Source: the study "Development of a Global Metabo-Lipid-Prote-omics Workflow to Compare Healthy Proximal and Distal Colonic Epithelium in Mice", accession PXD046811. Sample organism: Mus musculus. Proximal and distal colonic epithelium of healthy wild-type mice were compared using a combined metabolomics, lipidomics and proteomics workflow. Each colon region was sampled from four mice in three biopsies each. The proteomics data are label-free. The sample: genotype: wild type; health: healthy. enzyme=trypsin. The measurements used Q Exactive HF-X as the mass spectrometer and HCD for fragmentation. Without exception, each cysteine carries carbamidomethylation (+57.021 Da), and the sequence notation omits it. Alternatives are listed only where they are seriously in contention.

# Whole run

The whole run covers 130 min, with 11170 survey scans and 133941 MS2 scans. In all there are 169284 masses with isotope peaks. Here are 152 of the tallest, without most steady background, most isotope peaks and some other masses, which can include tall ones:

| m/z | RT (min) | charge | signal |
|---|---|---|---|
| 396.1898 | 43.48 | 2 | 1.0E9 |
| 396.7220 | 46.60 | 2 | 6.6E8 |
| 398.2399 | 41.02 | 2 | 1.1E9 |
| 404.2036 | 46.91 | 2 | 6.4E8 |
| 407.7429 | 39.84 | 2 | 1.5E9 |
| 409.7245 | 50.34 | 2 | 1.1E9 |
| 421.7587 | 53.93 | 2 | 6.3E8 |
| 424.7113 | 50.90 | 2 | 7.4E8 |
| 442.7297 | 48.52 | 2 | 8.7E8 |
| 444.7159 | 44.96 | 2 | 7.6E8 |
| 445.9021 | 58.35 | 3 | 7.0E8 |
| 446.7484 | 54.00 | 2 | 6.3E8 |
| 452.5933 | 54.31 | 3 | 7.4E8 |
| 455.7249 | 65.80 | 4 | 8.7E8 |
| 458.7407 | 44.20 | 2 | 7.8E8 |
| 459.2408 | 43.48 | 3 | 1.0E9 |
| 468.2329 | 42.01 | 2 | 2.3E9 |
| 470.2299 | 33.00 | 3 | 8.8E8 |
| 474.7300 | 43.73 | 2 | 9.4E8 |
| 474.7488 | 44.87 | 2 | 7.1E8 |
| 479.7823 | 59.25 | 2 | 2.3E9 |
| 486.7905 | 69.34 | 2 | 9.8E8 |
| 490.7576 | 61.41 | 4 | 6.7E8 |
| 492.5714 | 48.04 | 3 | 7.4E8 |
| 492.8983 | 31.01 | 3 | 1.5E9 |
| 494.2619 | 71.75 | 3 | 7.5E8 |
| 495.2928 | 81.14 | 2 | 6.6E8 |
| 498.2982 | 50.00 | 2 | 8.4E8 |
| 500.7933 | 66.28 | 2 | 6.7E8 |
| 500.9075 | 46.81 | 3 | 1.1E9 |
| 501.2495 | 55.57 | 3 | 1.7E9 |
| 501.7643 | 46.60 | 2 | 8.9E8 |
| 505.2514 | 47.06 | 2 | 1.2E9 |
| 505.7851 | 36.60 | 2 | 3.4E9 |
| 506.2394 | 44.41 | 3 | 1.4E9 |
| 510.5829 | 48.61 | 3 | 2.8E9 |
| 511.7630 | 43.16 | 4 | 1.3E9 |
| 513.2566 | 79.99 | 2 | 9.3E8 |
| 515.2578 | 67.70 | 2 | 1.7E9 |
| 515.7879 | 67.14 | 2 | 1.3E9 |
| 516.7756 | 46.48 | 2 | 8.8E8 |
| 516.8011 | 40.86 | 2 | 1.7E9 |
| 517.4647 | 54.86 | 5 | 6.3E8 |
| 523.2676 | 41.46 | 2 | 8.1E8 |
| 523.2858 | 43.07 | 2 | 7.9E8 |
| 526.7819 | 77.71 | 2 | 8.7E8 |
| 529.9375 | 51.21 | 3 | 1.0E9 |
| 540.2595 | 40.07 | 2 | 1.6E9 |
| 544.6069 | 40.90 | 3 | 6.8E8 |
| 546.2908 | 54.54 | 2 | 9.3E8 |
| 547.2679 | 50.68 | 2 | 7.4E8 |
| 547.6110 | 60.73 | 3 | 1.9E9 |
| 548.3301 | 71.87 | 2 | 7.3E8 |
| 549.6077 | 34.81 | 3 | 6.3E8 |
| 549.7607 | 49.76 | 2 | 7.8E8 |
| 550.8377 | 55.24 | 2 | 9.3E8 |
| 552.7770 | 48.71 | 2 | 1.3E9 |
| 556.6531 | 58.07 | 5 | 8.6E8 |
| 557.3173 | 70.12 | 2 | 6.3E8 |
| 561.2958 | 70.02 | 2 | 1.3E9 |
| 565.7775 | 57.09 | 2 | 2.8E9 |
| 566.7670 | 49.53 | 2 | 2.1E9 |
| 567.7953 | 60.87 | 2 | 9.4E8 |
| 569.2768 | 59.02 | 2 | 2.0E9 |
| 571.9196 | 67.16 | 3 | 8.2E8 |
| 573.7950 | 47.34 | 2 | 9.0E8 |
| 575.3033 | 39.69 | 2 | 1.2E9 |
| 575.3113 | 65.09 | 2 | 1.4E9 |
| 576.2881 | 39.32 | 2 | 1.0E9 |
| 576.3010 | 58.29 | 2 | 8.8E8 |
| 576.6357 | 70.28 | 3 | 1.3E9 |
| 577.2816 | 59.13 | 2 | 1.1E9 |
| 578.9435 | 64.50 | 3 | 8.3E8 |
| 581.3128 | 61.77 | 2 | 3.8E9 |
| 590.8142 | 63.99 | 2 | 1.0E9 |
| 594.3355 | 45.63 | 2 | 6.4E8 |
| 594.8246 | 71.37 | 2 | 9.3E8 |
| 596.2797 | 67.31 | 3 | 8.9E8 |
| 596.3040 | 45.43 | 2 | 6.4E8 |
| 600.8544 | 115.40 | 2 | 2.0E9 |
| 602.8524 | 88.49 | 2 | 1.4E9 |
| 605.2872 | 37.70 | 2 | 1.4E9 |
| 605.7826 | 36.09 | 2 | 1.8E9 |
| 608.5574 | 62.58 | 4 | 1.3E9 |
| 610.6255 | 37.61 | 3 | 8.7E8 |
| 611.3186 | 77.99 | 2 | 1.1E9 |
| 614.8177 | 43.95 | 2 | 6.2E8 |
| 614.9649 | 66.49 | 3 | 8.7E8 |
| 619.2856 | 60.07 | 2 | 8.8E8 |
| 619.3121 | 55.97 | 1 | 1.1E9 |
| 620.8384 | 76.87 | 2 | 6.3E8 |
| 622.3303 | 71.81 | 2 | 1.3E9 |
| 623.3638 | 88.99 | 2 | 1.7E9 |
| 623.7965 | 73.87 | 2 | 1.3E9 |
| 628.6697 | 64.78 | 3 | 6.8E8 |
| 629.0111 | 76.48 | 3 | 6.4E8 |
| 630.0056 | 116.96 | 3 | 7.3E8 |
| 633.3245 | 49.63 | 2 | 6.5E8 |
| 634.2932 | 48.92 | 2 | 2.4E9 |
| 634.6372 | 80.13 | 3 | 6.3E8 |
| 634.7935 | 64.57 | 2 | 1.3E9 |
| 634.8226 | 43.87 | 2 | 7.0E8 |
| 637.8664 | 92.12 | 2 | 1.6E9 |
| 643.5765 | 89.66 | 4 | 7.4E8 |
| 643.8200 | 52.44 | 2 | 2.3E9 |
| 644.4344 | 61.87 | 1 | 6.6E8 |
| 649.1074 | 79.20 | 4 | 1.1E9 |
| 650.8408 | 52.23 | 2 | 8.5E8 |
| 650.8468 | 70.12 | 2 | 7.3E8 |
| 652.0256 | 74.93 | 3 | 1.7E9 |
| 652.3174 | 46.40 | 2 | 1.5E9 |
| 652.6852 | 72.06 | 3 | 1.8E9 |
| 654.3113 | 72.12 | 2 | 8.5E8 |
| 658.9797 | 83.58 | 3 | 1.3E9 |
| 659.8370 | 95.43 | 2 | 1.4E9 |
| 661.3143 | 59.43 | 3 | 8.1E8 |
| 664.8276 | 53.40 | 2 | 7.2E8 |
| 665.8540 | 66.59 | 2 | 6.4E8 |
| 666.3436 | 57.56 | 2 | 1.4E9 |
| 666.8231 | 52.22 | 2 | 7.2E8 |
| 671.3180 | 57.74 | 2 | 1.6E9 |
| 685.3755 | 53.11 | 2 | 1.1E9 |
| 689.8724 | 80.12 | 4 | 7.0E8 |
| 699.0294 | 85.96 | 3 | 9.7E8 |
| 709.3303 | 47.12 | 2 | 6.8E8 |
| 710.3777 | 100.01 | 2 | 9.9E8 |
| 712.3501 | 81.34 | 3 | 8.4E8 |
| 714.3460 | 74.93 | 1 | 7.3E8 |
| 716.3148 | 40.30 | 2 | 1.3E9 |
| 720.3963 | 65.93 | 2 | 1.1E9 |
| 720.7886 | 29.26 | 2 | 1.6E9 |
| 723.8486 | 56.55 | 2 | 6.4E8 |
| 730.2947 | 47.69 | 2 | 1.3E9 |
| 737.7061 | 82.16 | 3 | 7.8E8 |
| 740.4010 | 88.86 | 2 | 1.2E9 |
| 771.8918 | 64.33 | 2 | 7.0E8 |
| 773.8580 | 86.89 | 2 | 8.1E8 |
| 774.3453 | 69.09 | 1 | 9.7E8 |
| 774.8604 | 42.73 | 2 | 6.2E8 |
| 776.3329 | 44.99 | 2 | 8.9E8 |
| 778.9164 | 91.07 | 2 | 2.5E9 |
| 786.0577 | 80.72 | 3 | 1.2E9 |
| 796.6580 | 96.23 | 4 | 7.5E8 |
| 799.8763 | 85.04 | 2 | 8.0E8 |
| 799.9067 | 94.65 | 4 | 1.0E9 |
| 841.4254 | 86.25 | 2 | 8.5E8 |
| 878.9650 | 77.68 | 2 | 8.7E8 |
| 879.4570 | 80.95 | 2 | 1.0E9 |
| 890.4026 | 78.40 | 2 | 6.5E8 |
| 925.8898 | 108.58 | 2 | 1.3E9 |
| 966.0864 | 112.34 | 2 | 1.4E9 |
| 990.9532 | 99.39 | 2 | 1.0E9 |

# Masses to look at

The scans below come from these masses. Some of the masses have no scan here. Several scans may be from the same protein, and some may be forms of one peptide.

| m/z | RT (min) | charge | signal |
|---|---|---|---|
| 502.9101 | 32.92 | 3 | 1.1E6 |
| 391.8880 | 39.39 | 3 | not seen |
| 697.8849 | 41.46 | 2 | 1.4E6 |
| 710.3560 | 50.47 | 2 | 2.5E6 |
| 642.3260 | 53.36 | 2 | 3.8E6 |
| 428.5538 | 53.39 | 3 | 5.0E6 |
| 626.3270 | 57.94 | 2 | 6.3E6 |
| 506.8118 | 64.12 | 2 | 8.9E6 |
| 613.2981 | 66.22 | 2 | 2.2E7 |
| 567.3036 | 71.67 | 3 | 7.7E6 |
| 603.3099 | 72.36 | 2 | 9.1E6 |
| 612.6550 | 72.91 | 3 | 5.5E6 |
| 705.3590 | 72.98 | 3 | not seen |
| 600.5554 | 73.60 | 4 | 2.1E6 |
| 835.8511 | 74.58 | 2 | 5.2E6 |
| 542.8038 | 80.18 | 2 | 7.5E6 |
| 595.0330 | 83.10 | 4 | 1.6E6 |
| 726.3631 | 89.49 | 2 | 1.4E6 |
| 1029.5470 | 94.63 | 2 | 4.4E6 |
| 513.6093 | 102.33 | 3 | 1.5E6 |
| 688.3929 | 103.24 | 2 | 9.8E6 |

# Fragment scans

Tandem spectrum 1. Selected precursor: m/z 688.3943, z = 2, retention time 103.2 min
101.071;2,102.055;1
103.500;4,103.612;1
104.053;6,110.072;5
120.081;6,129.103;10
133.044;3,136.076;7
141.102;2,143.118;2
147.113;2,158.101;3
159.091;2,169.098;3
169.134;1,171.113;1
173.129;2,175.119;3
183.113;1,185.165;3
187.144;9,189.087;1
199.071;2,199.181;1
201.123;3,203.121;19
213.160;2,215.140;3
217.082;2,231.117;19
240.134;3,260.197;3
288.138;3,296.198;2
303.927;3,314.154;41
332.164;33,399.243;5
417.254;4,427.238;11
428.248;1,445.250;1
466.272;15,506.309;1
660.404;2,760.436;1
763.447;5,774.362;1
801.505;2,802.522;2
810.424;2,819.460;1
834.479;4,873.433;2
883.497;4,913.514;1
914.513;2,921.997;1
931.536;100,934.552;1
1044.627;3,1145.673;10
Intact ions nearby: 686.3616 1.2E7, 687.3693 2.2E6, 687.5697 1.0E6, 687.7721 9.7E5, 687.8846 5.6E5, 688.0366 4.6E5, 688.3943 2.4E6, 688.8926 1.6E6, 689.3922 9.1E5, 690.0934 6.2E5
Fragment assignments: 175.119 = y1 +R | 506.309 = y4 +LAF | 763.447 = y7 +GSI | 834.479 = y8 +A | 931.536 = y9 +P | 466.272 = y9++ | 1044.627 = y10 +I | 1145.673 = y11 +T | 231.117 = b2 +MV | 332.164 = b3 +T | 445.250 = b4 +I | 914.513 = y9-NH3 | 314.154 = b3-H2O | 427.238 = b4-H2O | 203.121 = a2 | 417.254 = a4 | 141.102 = PA-CO internal | 169.098 = PA internal | 173.129 = VT-CO internal | 183.113 = VT-H2O internal | 187.144 = TI-CO internal | 201.123 = VT internal | 215.140 = TI internal | 104.053 = imm. M | 120.081 = imm. F
Suggested sequence: MVTIPAGSILAFR, probability 99%

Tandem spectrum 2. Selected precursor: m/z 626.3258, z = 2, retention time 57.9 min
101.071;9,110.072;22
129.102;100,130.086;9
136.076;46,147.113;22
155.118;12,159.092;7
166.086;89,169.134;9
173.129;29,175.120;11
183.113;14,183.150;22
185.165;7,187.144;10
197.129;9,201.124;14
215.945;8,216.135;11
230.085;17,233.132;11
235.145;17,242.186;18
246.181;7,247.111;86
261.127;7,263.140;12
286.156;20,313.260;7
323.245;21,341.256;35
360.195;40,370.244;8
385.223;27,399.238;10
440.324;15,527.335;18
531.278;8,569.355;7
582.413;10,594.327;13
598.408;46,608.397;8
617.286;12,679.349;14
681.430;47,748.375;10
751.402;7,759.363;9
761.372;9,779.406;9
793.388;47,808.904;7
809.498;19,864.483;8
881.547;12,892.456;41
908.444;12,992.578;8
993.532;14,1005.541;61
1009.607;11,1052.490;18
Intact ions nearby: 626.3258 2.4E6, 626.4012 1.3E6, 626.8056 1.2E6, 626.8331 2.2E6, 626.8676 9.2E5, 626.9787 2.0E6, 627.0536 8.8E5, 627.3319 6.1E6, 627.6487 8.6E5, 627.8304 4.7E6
Fragment assignments: 147.113 = y1 +K | 246.181 = y2 +V | 679.349 = y6 | 793.388 = y7 +N | 892.456 = y8 +V | 1005.541 = y9 +L | 247.111 = b2 +VM[Oxidation] | 360.195 = b3 +L | 129.102 = y1-H2O | 130.086 = y1-NH3 | 183.113 = b2-CH4SO | 594.327 = parent-CH4SO++
Suggested sequence: VM[Oxidation]LVNSMNTVK, probability 99%
Likely also present: LKQSLPPGLAVK (2+), giving 242.186 = b2 | 370.244 = b3 | 681.430 = y7 | 881.547 = y9 | 1009.607 = y10

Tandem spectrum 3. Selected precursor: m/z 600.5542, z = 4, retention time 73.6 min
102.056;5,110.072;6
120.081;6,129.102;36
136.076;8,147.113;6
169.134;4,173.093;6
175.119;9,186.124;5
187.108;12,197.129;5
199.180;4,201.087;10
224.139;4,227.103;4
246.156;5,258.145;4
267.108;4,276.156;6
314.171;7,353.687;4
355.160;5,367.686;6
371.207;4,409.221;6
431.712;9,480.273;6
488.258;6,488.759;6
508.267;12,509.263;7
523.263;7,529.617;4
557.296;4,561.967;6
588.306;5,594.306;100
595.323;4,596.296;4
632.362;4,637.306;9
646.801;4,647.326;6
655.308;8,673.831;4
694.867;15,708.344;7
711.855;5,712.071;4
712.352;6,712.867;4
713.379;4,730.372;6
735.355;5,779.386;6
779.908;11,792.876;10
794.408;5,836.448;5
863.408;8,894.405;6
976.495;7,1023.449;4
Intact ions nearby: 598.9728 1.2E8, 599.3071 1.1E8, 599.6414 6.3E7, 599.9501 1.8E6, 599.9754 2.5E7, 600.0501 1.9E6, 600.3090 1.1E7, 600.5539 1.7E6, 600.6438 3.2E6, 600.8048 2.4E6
Fragment assignments: 147.113 = y1 +K | 367.686 = y6++ | 863.408 = y7 +E | 976.495 = y8 +L | 258.145 = b2 +KE | 523.263 = b8++ | 712.352 = b11++ +QLH | 129.102 = y1-H2O | 355.160 = b3-H2O | 596.296 = parent-NH3++++ | 102.056 = imm. E | 110.072 = imm. H
Suggested sequence: KEDM[Oxidation]LQQRQLHLEGALCWK, probability 90%

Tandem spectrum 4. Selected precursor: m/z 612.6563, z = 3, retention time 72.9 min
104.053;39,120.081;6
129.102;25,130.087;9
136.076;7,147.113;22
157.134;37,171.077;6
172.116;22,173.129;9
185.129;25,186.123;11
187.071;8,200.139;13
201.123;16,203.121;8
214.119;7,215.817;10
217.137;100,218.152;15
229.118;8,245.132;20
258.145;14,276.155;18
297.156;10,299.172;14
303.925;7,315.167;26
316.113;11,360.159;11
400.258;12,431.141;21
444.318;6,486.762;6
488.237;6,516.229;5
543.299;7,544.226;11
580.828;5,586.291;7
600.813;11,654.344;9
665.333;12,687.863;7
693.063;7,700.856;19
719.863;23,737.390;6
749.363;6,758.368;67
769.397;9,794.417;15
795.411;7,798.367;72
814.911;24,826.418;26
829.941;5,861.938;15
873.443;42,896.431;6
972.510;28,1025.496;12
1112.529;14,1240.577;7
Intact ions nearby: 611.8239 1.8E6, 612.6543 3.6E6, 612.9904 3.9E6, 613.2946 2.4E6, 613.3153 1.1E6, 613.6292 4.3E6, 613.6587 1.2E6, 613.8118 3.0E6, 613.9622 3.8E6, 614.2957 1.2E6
Fragment assignments: 147.113 = y1 +K | 218.152 = y2 +A | 444.318 = y4 +LL | 580.828 = y10++ | 654.344 = y11++ +M[Oxidation] | 719.863 = y12++ +M | 769.397 = y13++ +V | 826.418 = y14++ +N | 861.938 = y15++ +A | 185.129 = b2 +LA | 299.172 = b3 +N | 129.102 = y1-H2O | 130.087 = y1-NH3 | 200.139 = y2-H2O | 201.123 = y2-NH3 | 687.863 = y12-CH4SO++ | 794.417 = y14-CH4SO++ | 829.941 = y15-CH4SO++ | 157.134 = a2 | 104.053 = imm. M | 136.076 = imm. Y
Suggested sequence: LANVMM[Oxidation]GPYRQDLLAK, probability 95%
Likely also present: ISNIPDEYFK (2+), giving 315.167 = b3 | 586.291 = y4 | 798.367 = y6 | 1025.496 = y8 | 1112.529 = y9

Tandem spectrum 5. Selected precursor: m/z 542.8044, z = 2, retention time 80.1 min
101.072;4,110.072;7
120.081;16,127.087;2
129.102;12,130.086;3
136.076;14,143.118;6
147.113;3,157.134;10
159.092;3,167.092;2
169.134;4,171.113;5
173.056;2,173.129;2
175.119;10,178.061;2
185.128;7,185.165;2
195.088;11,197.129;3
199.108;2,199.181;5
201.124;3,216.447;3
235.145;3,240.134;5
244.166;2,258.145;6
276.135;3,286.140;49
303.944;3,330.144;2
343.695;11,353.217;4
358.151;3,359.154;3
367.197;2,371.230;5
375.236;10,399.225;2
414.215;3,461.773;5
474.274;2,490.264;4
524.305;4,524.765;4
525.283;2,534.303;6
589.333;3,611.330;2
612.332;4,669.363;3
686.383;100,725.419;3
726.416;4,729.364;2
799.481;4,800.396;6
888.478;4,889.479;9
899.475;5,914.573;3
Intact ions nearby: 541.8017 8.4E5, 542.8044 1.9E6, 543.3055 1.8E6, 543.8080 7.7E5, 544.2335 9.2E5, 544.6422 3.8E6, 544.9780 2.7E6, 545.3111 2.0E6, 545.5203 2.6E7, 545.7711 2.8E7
Fragment assignments: 175.119 = y1 +R | 375.236 = y3 +SL | 490.264 = y4 +D | 589.333 = y5 +V | 686.383 = y6 +P | 343.695 = y6++ | 173.056 = b2 +GD | 286.140 = b3 +L | 399.225 = b4 +I | 669.363 = y6-NH3 | 258.145 = a3 | 371.230 = a4 | 169.134 = PV-CO internal | 173.129 = SL-CO internal | 197.129 = PV internal | 201.124 = SL internal
Suggested sequence: GDLIPVDSLR, probability 99%

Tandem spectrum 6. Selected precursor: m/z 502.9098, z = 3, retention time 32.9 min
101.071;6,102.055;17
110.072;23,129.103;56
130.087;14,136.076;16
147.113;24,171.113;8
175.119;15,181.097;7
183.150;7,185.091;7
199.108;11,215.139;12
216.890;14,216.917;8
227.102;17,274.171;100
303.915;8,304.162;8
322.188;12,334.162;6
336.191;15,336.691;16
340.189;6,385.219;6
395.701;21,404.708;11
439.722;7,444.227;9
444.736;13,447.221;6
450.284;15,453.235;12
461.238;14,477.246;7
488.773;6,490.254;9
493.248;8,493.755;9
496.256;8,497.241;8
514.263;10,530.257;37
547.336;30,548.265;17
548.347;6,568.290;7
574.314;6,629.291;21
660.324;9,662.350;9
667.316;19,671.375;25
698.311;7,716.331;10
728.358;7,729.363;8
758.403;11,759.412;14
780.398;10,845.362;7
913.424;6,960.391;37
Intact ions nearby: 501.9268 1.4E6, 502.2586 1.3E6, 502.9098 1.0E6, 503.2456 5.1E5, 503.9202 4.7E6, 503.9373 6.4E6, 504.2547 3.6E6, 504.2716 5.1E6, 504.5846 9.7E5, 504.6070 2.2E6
Fragment assignments: 175.119 = y1 +R | 322.188 = y2 +F | 450.284 = y3 +K | 547.336 = y4 +P | 274.171 = y4++ | 439.722 = y7++ +SED | 497.241 = y8++ +N[Deamidated] | 385.219 = b3 +REV | 514.263 = b4 +E | 629.291 = b5 +N[Deamidated] | 716.331 = b6 +S | 845.362 = b7 +E | 960.391 = b8 +D | 496.256 = b4-H2O | 698.311 = b6-H2O | 102.055 = imm. E
Suggested sequence: REVEN[Deamidated]SEDPKFR, probability 99%

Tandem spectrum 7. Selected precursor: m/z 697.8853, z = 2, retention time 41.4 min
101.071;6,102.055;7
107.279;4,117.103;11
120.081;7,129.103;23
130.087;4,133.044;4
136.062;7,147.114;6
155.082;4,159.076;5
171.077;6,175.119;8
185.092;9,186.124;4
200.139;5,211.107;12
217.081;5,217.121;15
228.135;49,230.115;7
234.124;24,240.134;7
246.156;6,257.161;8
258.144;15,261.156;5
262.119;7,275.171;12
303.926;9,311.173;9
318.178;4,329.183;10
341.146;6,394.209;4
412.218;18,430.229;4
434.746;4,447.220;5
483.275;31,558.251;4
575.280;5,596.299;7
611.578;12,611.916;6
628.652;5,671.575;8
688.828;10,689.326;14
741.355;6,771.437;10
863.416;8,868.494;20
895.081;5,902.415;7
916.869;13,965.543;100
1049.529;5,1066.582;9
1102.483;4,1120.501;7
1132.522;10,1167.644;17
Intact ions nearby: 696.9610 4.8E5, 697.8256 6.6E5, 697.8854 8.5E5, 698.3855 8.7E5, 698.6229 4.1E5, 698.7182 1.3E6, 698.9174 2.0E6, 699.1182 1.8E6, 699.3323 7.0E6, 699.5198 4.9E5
Fragment assignments: 147.114 = y1 +K | 275.171 = y2 +Q | 771.437 = y7 | 868.494 = y8 +P | 434.746 = y8++ | 965.543 = y9 +P | 483.275 = y9++ | 1066.582 = y10 +T | 1167.644 = y11 +T | 228.135 = b2 +VQ | 329.183 = b3 +T | 430.229 = b4 +T | 129.103 = y1-H2O | 130.087 = y1-NH3 | 257.161 = y2-H2O | 258.144 = y2-NH3 | 211.107 = b2-NH3 | 311.173 = b3-H2O | 412.218 = b4-H2O | 200.139 = a2 | 230.115 = QT internal | 101.071 = imm. Q
Suggested sequence: VQTTPPPTIQGQK, probability 99%

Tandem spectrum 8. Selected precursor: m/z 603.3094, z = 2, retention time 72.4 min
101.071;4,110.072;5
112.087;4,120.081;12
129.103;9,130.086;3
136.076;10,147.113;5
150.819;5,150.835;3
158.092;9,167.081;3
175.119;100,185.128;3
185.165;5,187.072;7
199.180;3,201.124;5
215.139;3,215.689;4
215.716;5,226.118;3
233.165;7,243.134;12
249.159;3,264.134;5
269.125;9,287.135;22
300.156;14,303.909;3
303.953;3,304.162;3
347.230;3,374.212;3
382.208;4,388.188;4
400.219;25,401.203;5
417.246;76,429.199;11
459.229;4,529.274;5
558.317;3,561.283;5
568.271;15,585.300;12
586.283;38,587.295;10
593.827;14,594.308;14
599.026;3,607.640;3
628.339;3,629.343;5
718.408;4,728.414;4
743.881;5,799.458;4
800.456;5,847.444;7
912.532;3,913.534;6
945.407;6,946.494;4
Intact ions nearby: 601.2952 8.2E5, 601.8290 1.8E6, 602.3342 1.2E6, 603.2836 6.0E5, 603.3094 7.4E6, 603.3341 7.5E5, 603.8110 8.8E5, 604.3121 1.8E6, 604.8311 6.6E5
Fragment assignments: 147.113 = y1 +K | 347.230 = y3 +SL | 718.408 = y6 +EIE | 847.444 = y7 +E | 129.103 = y1-H2O | 130.086 = y1-NH3 | 101.071 = a1 | 594.308 = parent-H2O++
Suggested sequence: QMVEEIESLK, probability 90%

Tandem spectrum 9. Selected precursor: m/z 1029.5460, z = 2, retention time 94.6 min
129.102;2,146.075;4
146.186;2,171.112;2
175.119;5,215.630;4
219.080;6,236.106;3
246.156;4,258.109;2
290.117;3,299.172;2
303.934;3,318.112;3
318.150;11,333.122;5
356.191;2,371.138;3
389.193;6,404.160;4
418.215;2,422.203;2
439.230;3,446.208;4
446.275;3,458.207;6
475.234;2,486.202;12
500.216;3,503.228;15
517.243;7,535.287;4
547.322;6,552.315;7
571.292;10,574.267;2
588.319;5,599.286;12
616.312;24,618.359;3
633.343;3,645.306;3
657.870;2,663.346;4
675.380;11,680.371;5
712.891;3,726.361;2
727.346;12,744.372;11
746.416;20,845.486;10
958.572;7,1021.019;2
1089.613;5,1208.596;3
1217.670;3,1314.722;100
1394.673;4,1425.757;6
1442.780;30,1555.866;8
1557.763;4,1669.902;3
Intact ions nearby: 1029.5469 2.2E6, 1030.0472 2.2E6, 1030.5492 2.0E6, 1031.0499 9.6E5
Fragment assignments: 175.119 = y1 +R | 246.156 = y2 +A | 446.275 = y4 +SI | 547.322 = y5 +T | 618.359 = y6 +A | 675.380 = y7 +G | 746.416 = y8 +A | 845.486 = y9 +V | 958.572 = y10 +L | 1089.613 = y11 +M | 1217.670 = y12 +Q | 1314.722 = y13 +P | 657.870 = y13++ | 1442.780 = y14 +Q | 1555.866 = y15 +I | 1669.902 = y16 +N | 171.112 = b2 +VA | 318.150 = b3 +M[Oxidation] | 503.228 = b5 +AN | 616.312 = b6 +I | 744.372 = b7 +Q | 1425.757 = y14-NH3 | 712.891 = y14-H2O++ | 439.230 = b5-CH4SO | 486.202 = b5-NH3 | 552.315 = b6-CH4SO | 599.286 = b6-NH3 | 680.371 = b7-CH4SO | 726.361 = b7-H2O | 727.346 = b7-NH3 | 475.234 = a5 | 588.319 = a6 | 219.080 = AM[Oxidation] internal | 290.117 = AM[Oxidation]A internal | 299.172 = ANI internal | 333.122 = M[Oxidation]AN internal | 356.191 = NIQ internal | 404.160 = AM[Oxidation]AN internal | 446.208 = M[Oxidation]ANI internal
Suggested sequence: VAM[Oxidation]ANIQPQMLVAGATSIAR, probability 99%

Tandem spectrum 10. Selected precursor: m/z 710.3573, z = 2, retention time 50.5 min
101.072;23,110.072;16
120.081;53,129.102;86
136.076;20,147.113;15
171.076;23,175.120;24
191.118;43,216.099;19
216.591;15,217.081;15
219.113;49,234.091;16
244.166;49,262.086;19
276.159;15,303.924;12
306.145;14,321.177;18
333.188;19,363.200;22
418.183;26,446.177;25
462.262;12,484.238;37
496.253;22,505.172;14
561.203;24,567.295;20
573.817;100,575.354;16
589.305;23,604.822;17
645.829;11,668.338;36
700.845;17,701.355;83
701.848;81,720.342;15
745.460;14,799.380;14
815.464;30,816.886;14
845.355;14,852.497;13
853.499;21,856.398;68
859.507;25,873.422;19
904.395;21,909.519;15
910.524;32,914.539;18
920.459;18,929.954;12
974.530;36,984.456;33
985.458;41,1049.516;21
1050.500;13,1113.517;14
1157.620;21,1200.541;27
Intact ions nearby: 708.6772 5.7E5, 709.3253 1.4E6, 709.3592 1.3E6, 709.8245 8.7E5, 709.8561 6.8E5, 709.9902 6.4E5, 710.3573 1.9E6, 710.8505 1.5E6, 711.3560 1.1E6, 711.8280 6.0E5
Fragment assignments: 175.120 = y1 +R | 363.200 = y3 +ST | 462.262 = y4 +V | 575.354 = y5 +I | 745.460 = y7 +GI | 859.507 = y8 +N | 974.530 = y9 +D | 604.822 = y11++ +PH | 446.177 = b5 | 561.203 = b6 +D | 845.355 = b9 +NGI | 418.183 = a5 | 701.355 = parent-H2O++ | 701.848 = parent-NH3++ | 110.072 = imm. H
Suggested sequence: GN[Ammonia-loss]GPHDNGIIVSTR, probability 70%

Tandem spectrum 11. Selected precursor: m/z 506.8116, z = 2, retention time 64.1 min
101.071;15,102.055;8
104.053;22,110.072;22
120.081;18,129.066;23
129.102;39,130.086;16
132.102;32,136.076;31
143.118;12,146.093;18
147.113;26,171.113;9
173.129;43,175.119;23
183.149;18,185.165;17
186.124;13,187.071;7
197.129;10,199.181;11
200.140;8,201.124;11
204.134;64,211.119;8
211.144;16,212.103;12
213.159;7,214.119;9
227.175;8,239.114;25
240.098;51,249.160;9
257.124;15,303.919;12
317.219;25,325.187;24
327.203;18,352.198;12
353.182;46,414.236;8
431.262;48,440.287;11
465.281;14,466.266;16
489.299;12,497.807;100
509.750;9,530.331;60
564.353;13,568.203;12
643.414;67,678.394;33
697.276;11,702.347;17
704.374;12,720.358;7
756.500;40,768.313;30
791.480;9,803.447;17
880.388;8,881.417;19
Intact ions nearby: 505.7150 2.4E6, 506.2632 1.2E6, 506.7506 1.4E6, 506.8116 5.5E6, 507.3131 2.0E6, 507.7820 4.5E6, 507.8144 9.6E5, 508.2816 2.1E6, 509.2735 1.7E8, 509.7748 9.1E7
Fragment assignments: 147.113 = y1 +K | 204.134 = y2 +G | 317.219 = y3 +I | 431.262 = y4 +N | 530.331 = y5 +V | 643.414 = y6 +L | 756.500 = y7 +I | 257.124 = b2 +QQ | 129.102 = y1-H2O | 130.086 = y1-NH3 | 186.124 = y2-H2O | 414.236 = y4-NH3 | 239.114 = b2-H2O | 240.098 = b2-NH3 | 352.198 = b3-H2O | 353.182 = b3-NH3 | 465.281 = b4-H2O | 466.266 = b4-NH3 | 564.353 = b5-H2O | 678.394 = b6-H2O | 791.480 = b7-H2O | 101.071 = a1 | 497.807 = parent-H2O++ | 143.118 = IG-CO internal | 171.113 = IG internal | 185.165 = LV-CO internal | 199.181 = IL-CO internal | 213.159 = LV internal | 214.119 = VN internal | 227.175 = IL internal | 327.203 = LVN internal | 440.287 = ILVN internal
Suggested sequence: QQILVNIGK, probability 99%

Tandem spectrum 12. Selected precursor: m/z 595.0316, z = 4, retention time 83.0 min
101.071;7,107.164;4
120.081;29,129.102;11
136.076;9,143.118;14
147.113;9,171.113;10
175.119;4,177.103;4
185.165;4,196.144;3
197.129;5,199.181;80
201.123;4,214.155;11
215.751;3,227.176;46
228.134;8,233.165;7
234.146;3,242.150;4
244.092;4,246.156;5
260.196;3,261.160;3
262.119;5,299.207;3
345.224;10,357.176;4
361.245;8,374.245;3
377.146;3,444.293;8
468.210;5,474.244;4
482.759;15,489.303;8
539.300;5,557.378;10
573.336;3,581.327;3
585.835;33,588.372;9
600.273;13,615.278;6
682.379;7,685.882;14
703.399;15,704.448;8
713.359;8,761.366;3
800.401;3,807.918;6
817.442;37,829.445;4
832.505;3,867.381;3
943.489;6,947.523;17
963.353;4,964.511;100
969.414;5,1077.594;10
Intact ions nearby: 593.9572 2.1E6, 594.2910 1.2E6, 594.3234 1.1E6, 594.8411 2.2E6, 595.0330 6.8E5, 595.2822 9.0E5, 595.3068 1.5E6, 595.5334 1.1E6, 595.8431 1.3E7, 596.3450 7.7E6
Fragment assignments: 147.113 = y1 +K | 963.353 = y8 | 867.381 = y15++ | 969.414 = y17++ +GF | 171.113 = b2 +VA | 228.134 = b3 +G | 129.102 = y1-H2O | 807.918 = b16-H2O++ | 143.118 = a2 | 120.081 = imm. F | 136.076 = imm. Y
Suggested sequence: VAGVLGFAATHNLYSMDDCAHK, probability 90%
Likely also present: QIDQFLVVAR (2+), giving 175.119 = y1 | 242.150 = b2 | 246.156 = y2 | 345.224 = y3 | 357.176 = b3 | 444.293 = y4 | 557.378 = y5 | 704.448 = y6 | 832.505 = y7

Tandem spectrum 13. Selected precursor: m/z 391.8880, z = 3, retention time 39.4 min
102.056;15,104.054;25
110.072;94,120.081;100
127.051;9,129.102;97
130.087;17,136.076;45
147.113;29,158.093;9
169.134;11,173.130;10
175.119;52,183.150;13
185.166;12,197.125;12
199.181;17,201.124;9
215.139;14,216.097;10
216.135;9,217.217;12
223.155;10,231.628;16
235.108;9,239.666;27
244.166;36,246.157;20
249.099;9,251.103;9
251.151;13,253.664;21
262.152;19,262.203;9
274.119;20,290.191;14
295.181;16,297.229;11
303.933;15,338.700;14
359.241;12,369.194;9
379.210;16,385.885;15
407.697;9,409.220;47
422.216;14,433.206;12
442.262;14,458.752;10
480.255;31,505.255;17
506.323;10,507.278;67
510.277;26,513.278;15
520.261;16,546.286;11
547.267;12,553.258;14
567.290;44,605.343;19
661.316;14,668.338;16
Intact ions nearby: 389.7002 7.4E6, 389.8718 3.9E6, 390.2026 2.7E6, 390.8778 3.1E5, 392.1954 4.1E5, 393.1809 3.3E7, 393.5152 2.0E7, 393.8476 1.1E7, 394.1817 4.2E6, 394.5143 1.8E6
Fragment assignments: 175.119 = y1 +R | 262.152 = y2 +S | 409.220 = y3 +F | 480.255 = y4 +A | 567.290 = y5 +S | 668.338 = y6 +T | 197.125 = b3++ +HRV | 506.323 = b4 +L | 253.664 = b4++ | 158.093 = y1-NH3 | 231.628 = y4-H2O++ | 295.181 = b5-H2O++ | 338.700 = b6-H2O++ | 385.885 = parent-H2O+++ | 110.072 = imm. H | 120.081 = imm. F
Suggested sequence: HRVLTSAFSR, probability 99%

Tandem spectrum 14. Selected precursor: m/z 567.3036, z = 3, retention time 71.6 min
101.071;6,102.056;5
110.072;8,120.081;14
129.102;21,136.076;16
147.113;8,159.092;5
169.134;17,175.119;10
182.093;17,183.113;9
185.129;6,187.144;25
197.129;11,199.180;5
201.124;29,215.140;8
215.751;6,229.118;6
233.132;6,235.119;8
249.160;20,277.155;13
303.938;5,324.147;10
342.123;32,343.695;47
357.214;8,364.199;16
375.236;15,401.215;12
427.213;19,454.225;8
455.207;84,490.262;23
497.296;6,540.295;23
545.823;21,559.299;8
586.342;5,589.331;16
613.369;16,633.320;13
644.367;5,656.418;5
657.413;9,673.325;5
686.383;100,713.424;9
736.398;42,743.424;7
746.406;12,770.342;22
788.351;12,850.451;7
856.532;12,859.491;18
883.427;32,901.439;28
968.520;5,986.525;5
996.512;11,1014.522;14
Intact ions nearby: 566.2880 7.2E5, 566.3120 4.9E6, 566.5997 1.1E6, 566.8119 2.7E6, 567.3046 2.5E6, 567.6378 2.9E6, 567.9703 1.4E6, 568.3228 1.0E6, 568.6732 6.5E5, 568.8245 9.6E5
Relative to scan 5, this peptide measures about 615.29 Da heavier. Shared peaks include scan 5's y1, y3, y4, y5, y6 and y6++. Shifted by that mass: scan 5's b2 to 788.351 (b8 here), b3 to 901.439 (b9 here), b4 to 1014.522 (b10 here).
Fragment assignments: 175.119 = y1 +R | 375.236 = y3 +SL | 490.262 = y4 +D | 589.331 = y5 +V | 686.383 = y6 +P | 343.695 = y6++ | 736.398 = y14++ | 229.118 = b2 +EV | 673.325 = b7 | 788.351 = b8 +D | 901.439 = b9 +L | 1014.522 = b10 +I | 770.342 = b8-H2O | 883.427 = b9-H2O | 996.512 = b10-H2O | 102.056 = a1 | 201.124 = a2 | 986.525 = a10 | 850.451 = parent++ | 169.134 = PV-CO internal | 197.129 = PV internal
Suggested sequence: EVSGSRGDLIPVDSLR, probability 99%

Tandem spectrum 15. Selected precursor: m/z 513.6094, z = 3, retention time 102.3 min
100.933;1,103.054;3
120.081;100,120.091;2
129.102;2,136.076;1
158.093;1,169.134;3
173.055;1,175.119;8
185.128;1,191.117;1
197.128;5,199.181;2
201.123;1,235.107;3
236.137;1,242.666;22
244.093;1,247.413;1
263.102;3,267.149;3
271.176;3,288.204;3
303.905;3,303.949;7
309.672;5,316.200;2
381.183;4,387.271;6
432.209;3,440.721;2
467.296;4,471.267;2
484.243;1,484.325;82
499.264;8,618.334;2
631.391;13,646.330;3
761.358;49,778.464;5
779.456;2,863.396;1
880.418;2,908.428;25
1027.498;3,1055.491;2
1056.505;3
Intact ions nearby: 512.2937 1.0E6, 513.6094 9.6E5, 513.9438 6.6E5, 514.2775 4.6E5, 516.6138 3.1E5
Fragment assignments: 175.119 = y1 +R | 288.204 = y2 +L | 387.271 = y3 +V | 484.325 = y4 +P | 242.666 = y4++ | 631.391 = y5 +F | 316.200 = y5++ | 778.464 = y6 +F | 499.264 = b5 | 646.330 = b6 +F | 761.358 = b7 +D | 381.183 = b7++ | 908.428 = b8 +F | 1055.491 = b9 +F | 158.093 = y1-NH3 | 271.176 = y2-NH3 | 467.296 = y4-NH3 | 120.081 = b2-NH3++ | 471.267 = a5 | 618.334 = a6 | 1027.498 = a9 | 169.134 = PV-CO internal | 173.055 = DG internal | 197.128 = PV internal | 235.107 = FD-CO internal | 244.093 = DGA internal | 263.102 = FD internal
Suggested sequence: VRDGAFDFFPVLR, probability 99%

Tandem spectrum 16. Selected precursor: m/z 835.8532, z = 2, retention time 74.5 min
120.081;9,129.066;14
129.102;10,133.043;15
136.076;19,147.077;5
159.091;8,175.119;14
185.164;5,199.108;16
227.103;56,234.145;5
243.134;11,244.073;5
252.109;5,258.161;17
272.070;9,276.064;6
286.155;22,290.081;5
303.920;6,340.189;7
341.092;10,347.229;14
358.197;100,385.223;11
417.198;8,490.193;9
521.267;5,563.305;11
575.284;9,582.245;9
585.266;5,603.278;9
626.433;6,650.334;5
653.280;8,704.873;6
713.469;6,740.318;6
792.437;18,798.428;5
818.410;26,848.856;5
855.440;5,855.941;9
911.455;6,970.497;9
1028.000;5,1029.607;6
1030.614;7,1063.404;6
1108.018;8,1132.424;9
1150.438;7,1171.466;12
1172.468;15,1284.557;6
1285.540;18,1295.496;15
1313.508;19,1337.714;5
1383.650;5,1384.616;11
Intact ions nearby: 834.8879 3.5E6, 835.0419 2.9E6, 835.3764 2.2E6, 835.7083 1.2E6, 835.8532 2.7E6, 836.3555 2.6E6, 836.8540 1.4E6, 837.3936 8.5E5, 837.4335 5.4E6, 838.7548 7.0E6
Fragment assignments: 358.197 = y3 +PEI | 521.267 = y4 +Y | 252.109 = b2 +NH | 582.245 = b5 +CGI | 653.280 = b6 +A | 740.318 = b7 +S | 1063.404 = b9 +YC | 1150.438 = b10 +S | 1313.508 = b11 +Y | 243.134 = y2-H2O | 340.189 = y3-H2O | 1132.424 = b10-H2O | 1295.496 = b11-H2O | 133.043 = imm. C(cam) | 136.076 = imm. Y
Suggested sequence: NHCGIASYCSYPEI, probability 99%

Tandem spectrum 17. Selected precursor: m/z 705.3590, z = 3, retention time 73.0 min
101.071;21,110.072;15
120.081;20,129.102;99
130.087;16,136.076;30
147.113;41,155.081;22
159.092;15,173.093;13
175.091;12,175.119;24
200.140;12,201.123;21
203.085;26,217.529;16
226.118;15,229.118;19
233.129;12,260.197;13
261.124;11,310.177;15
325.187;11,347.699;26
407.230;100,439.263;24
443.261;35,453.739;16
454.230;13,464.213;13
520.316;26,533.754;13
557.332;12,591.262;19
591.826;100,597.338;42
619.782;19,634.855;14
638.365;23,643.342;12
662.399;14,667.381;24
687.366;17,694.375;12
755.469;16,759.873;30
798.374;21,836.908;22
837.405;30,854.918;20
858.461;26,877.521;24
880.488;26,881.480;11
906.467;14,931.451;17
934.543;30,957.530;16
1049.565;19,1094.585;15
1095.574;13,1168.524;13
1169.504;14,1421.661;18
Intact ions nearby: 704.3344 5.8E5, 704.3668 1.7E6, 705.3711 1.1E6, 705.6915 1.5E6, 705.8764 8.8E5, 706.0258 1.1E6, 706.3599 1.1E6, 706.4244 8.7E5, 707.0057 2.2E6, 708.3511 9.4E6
Fragment assignments: nothing assigned
Suggested sequence: no peptide assigned
A peptide near this m/z would explain some peaks: KKGEPGPPDCDGPLFLPYK (3+), giving 147.113 = y1 | 310.177 = y2 | 407.230 = y3 | 443.261 = b4 | 520.316 = y4 | 597.338 = b6 | 667.381 = y5 | 877.521 = y7 | 906.467 = b9 | 934.543 = y8 | 1049.565 = y9

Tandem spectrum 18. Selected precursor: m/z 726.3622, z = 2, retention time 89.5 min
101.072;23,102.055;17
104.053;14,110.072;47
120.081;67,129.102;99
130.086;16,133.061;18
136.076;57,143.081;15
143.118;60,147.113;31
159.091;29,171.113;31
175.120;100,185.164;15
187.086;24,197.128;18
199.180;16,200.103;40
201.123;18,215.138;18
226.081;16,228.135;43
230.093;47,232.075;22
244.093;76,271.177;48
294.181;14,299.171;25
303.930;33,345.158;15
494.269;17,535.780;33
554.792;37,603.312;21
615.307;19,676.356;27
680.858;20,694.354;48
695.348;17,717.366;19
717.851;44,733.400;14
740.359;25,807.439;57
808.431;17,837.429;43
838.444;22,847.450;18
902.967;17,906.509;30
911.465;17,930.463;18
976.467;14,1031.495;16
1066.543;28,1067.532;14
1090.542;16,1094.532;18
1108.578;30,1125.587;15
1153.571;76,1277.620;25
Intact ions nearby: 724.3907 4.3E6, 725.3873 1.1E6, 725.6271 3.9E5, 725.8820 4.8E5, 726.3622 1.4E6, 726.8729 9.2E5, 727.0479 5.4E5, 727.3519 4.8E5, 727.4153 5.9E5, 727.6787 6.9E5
Fragment assignments: 175.120 = y1 +R | 837.429 = y7 | 232.075 = b2 +CA | 345.158 = b3 +L | 615.307 = b5 +NR | 930.463 = b8 +PAF | 1277.620 = b11 +FAE | 1090.542 = y9-NH3 | 694.354 = b6-H2O | 717.366 = parent-H2O++ | 717.851 = parent-NH3++ | 299.171 = ALN internal | 102.055 = imm. E | 120.081 = imm. F
Suggested sequence: CALNRPAFFAER, probability 99%

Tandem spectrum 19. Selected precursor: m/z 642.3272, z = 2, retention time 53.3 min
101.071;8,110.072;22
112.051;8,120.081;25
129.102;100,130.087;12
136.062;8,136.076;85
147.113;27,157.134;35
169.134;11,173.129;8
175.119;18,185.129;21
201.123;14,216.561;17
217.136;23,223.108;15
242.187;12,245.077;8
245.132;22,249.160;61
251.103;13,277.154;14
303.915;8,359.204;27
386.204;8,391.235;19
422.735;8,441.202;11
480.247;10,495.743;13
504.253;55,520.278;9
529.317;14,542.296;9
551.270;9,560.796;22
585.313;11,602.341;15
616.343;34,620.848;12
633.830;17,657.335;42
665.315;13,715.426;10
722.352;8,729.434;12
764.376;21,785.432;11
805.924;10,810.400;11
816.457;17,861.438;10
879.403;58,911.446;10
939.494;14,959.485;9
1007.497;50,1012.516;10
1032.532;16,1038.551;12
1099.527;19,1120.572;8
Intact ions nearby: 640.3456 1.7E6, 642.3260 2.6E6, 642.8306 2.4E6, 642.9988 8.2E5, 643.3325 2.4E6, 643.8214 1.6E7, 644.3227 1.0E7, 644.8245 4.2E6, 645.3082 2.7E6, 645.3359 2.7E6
Fragment assignments: 147.113 = y1 +K | 391.235 = y3 +PF | 551.270 = y4 +C | 665.315 = y5 +N | 764.376 = y6 +V | 879.403 = y7 +D | 1007.497 = y8 +K | 504.253 = y8++ | 1120.572 = y9 +L | 560.796 = y9++ | 277.154 = b2 +YL | 520.278 = b4 +KD | 495.743 = b8++ | 129.102 = y1-H2O | 130.087 = y1-NH3 | 249.160 = a2 | 120.081 = imm. F | 136.076 = imm. Y
Suggested sequence: YLKDVNCPFK, probability 99%

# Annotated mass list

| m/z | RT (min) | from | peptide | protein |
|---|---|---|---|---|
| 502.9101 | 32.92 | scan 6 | REVEN[Deamidated]SEDPKFR | Vcl |
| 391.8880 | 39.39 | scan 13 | HRVLTSAFSR | Scyl1 |
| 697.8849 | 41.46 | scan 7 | VQTTPPPTIQGQK | Aak1 |
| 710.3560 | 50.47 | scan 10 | GN[Ammonia-loss]GPHDNGIIVSTR (uncertain) | Plxnb2, if the peptide is right |
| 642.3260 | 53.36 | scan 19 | YLKDVNCPFK | RTRAF |
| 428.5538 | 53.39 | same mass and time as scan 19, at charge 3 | YLKDVNCPFK | RTRAF |
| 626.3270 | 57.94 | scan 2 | VM[Oxidation]LVNSMNTVK | Vcl |
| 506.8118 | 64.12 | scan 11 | QQILVNIGK | Gsdmd |
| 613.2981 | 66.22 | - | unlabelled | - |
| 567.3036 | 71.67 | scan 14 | EVSGSRGDLIPVDSLR | Gsdmd |
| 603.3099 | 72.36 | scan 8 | QMVEEIESLK | Myzap |
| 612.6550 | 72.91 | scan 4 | LANVMM[Oxidation]GPYRQDLLAK | Vcl |
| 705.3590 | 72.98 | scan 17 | unlabelled | - |
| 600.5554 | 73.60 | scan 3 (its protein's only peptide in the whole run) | KEDM[Oxidation]LQQRQLHLEGALCWK | Arhgef18 (rests on one peptide) |
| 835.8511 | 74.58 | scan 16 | NHCGIASYCSYPEI | Ctss |
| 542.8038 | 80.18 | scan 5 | GDLIPVDSLR | Gsdmd |
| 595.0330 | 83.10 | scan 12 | VAGVLGFAATHNLYSMDDCAHK | Scyl1 |
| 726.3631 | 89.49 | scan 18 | CALNRPAFFAER | Anxa7 |
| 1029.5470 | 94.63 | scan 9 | VAM[Oxidation]ANIQPQMLVAGATSIAR | Vcl |
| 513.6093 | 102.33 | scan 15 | VRDGAFDFFPVLR | Slc26a2 |
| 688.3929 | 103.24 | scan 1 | MVTIPAGSILAFR | Gsdmd |

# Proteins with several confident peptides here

- Scans 1, 5, 11 and 14: 4 peptides of Gasdermin-D (Gsdmd, Q9D8T2). These scans cover residues 15-30, 206-218 and 312-320 of its 487 residues.
- Scans 2, 4, 6 and 9: 4 peptides of Vinculin (Vcl, Q64727). These scans cover residues 189-199, 529-544, 739-758 and 769-780 of its 1066 residues.
- Scans 12 and 13: 2 peptides of N-terminal kinase-like protein (Scyl1, Q9EQC5). These scans cover residues 465-474 and 485-506 of its 806 residues.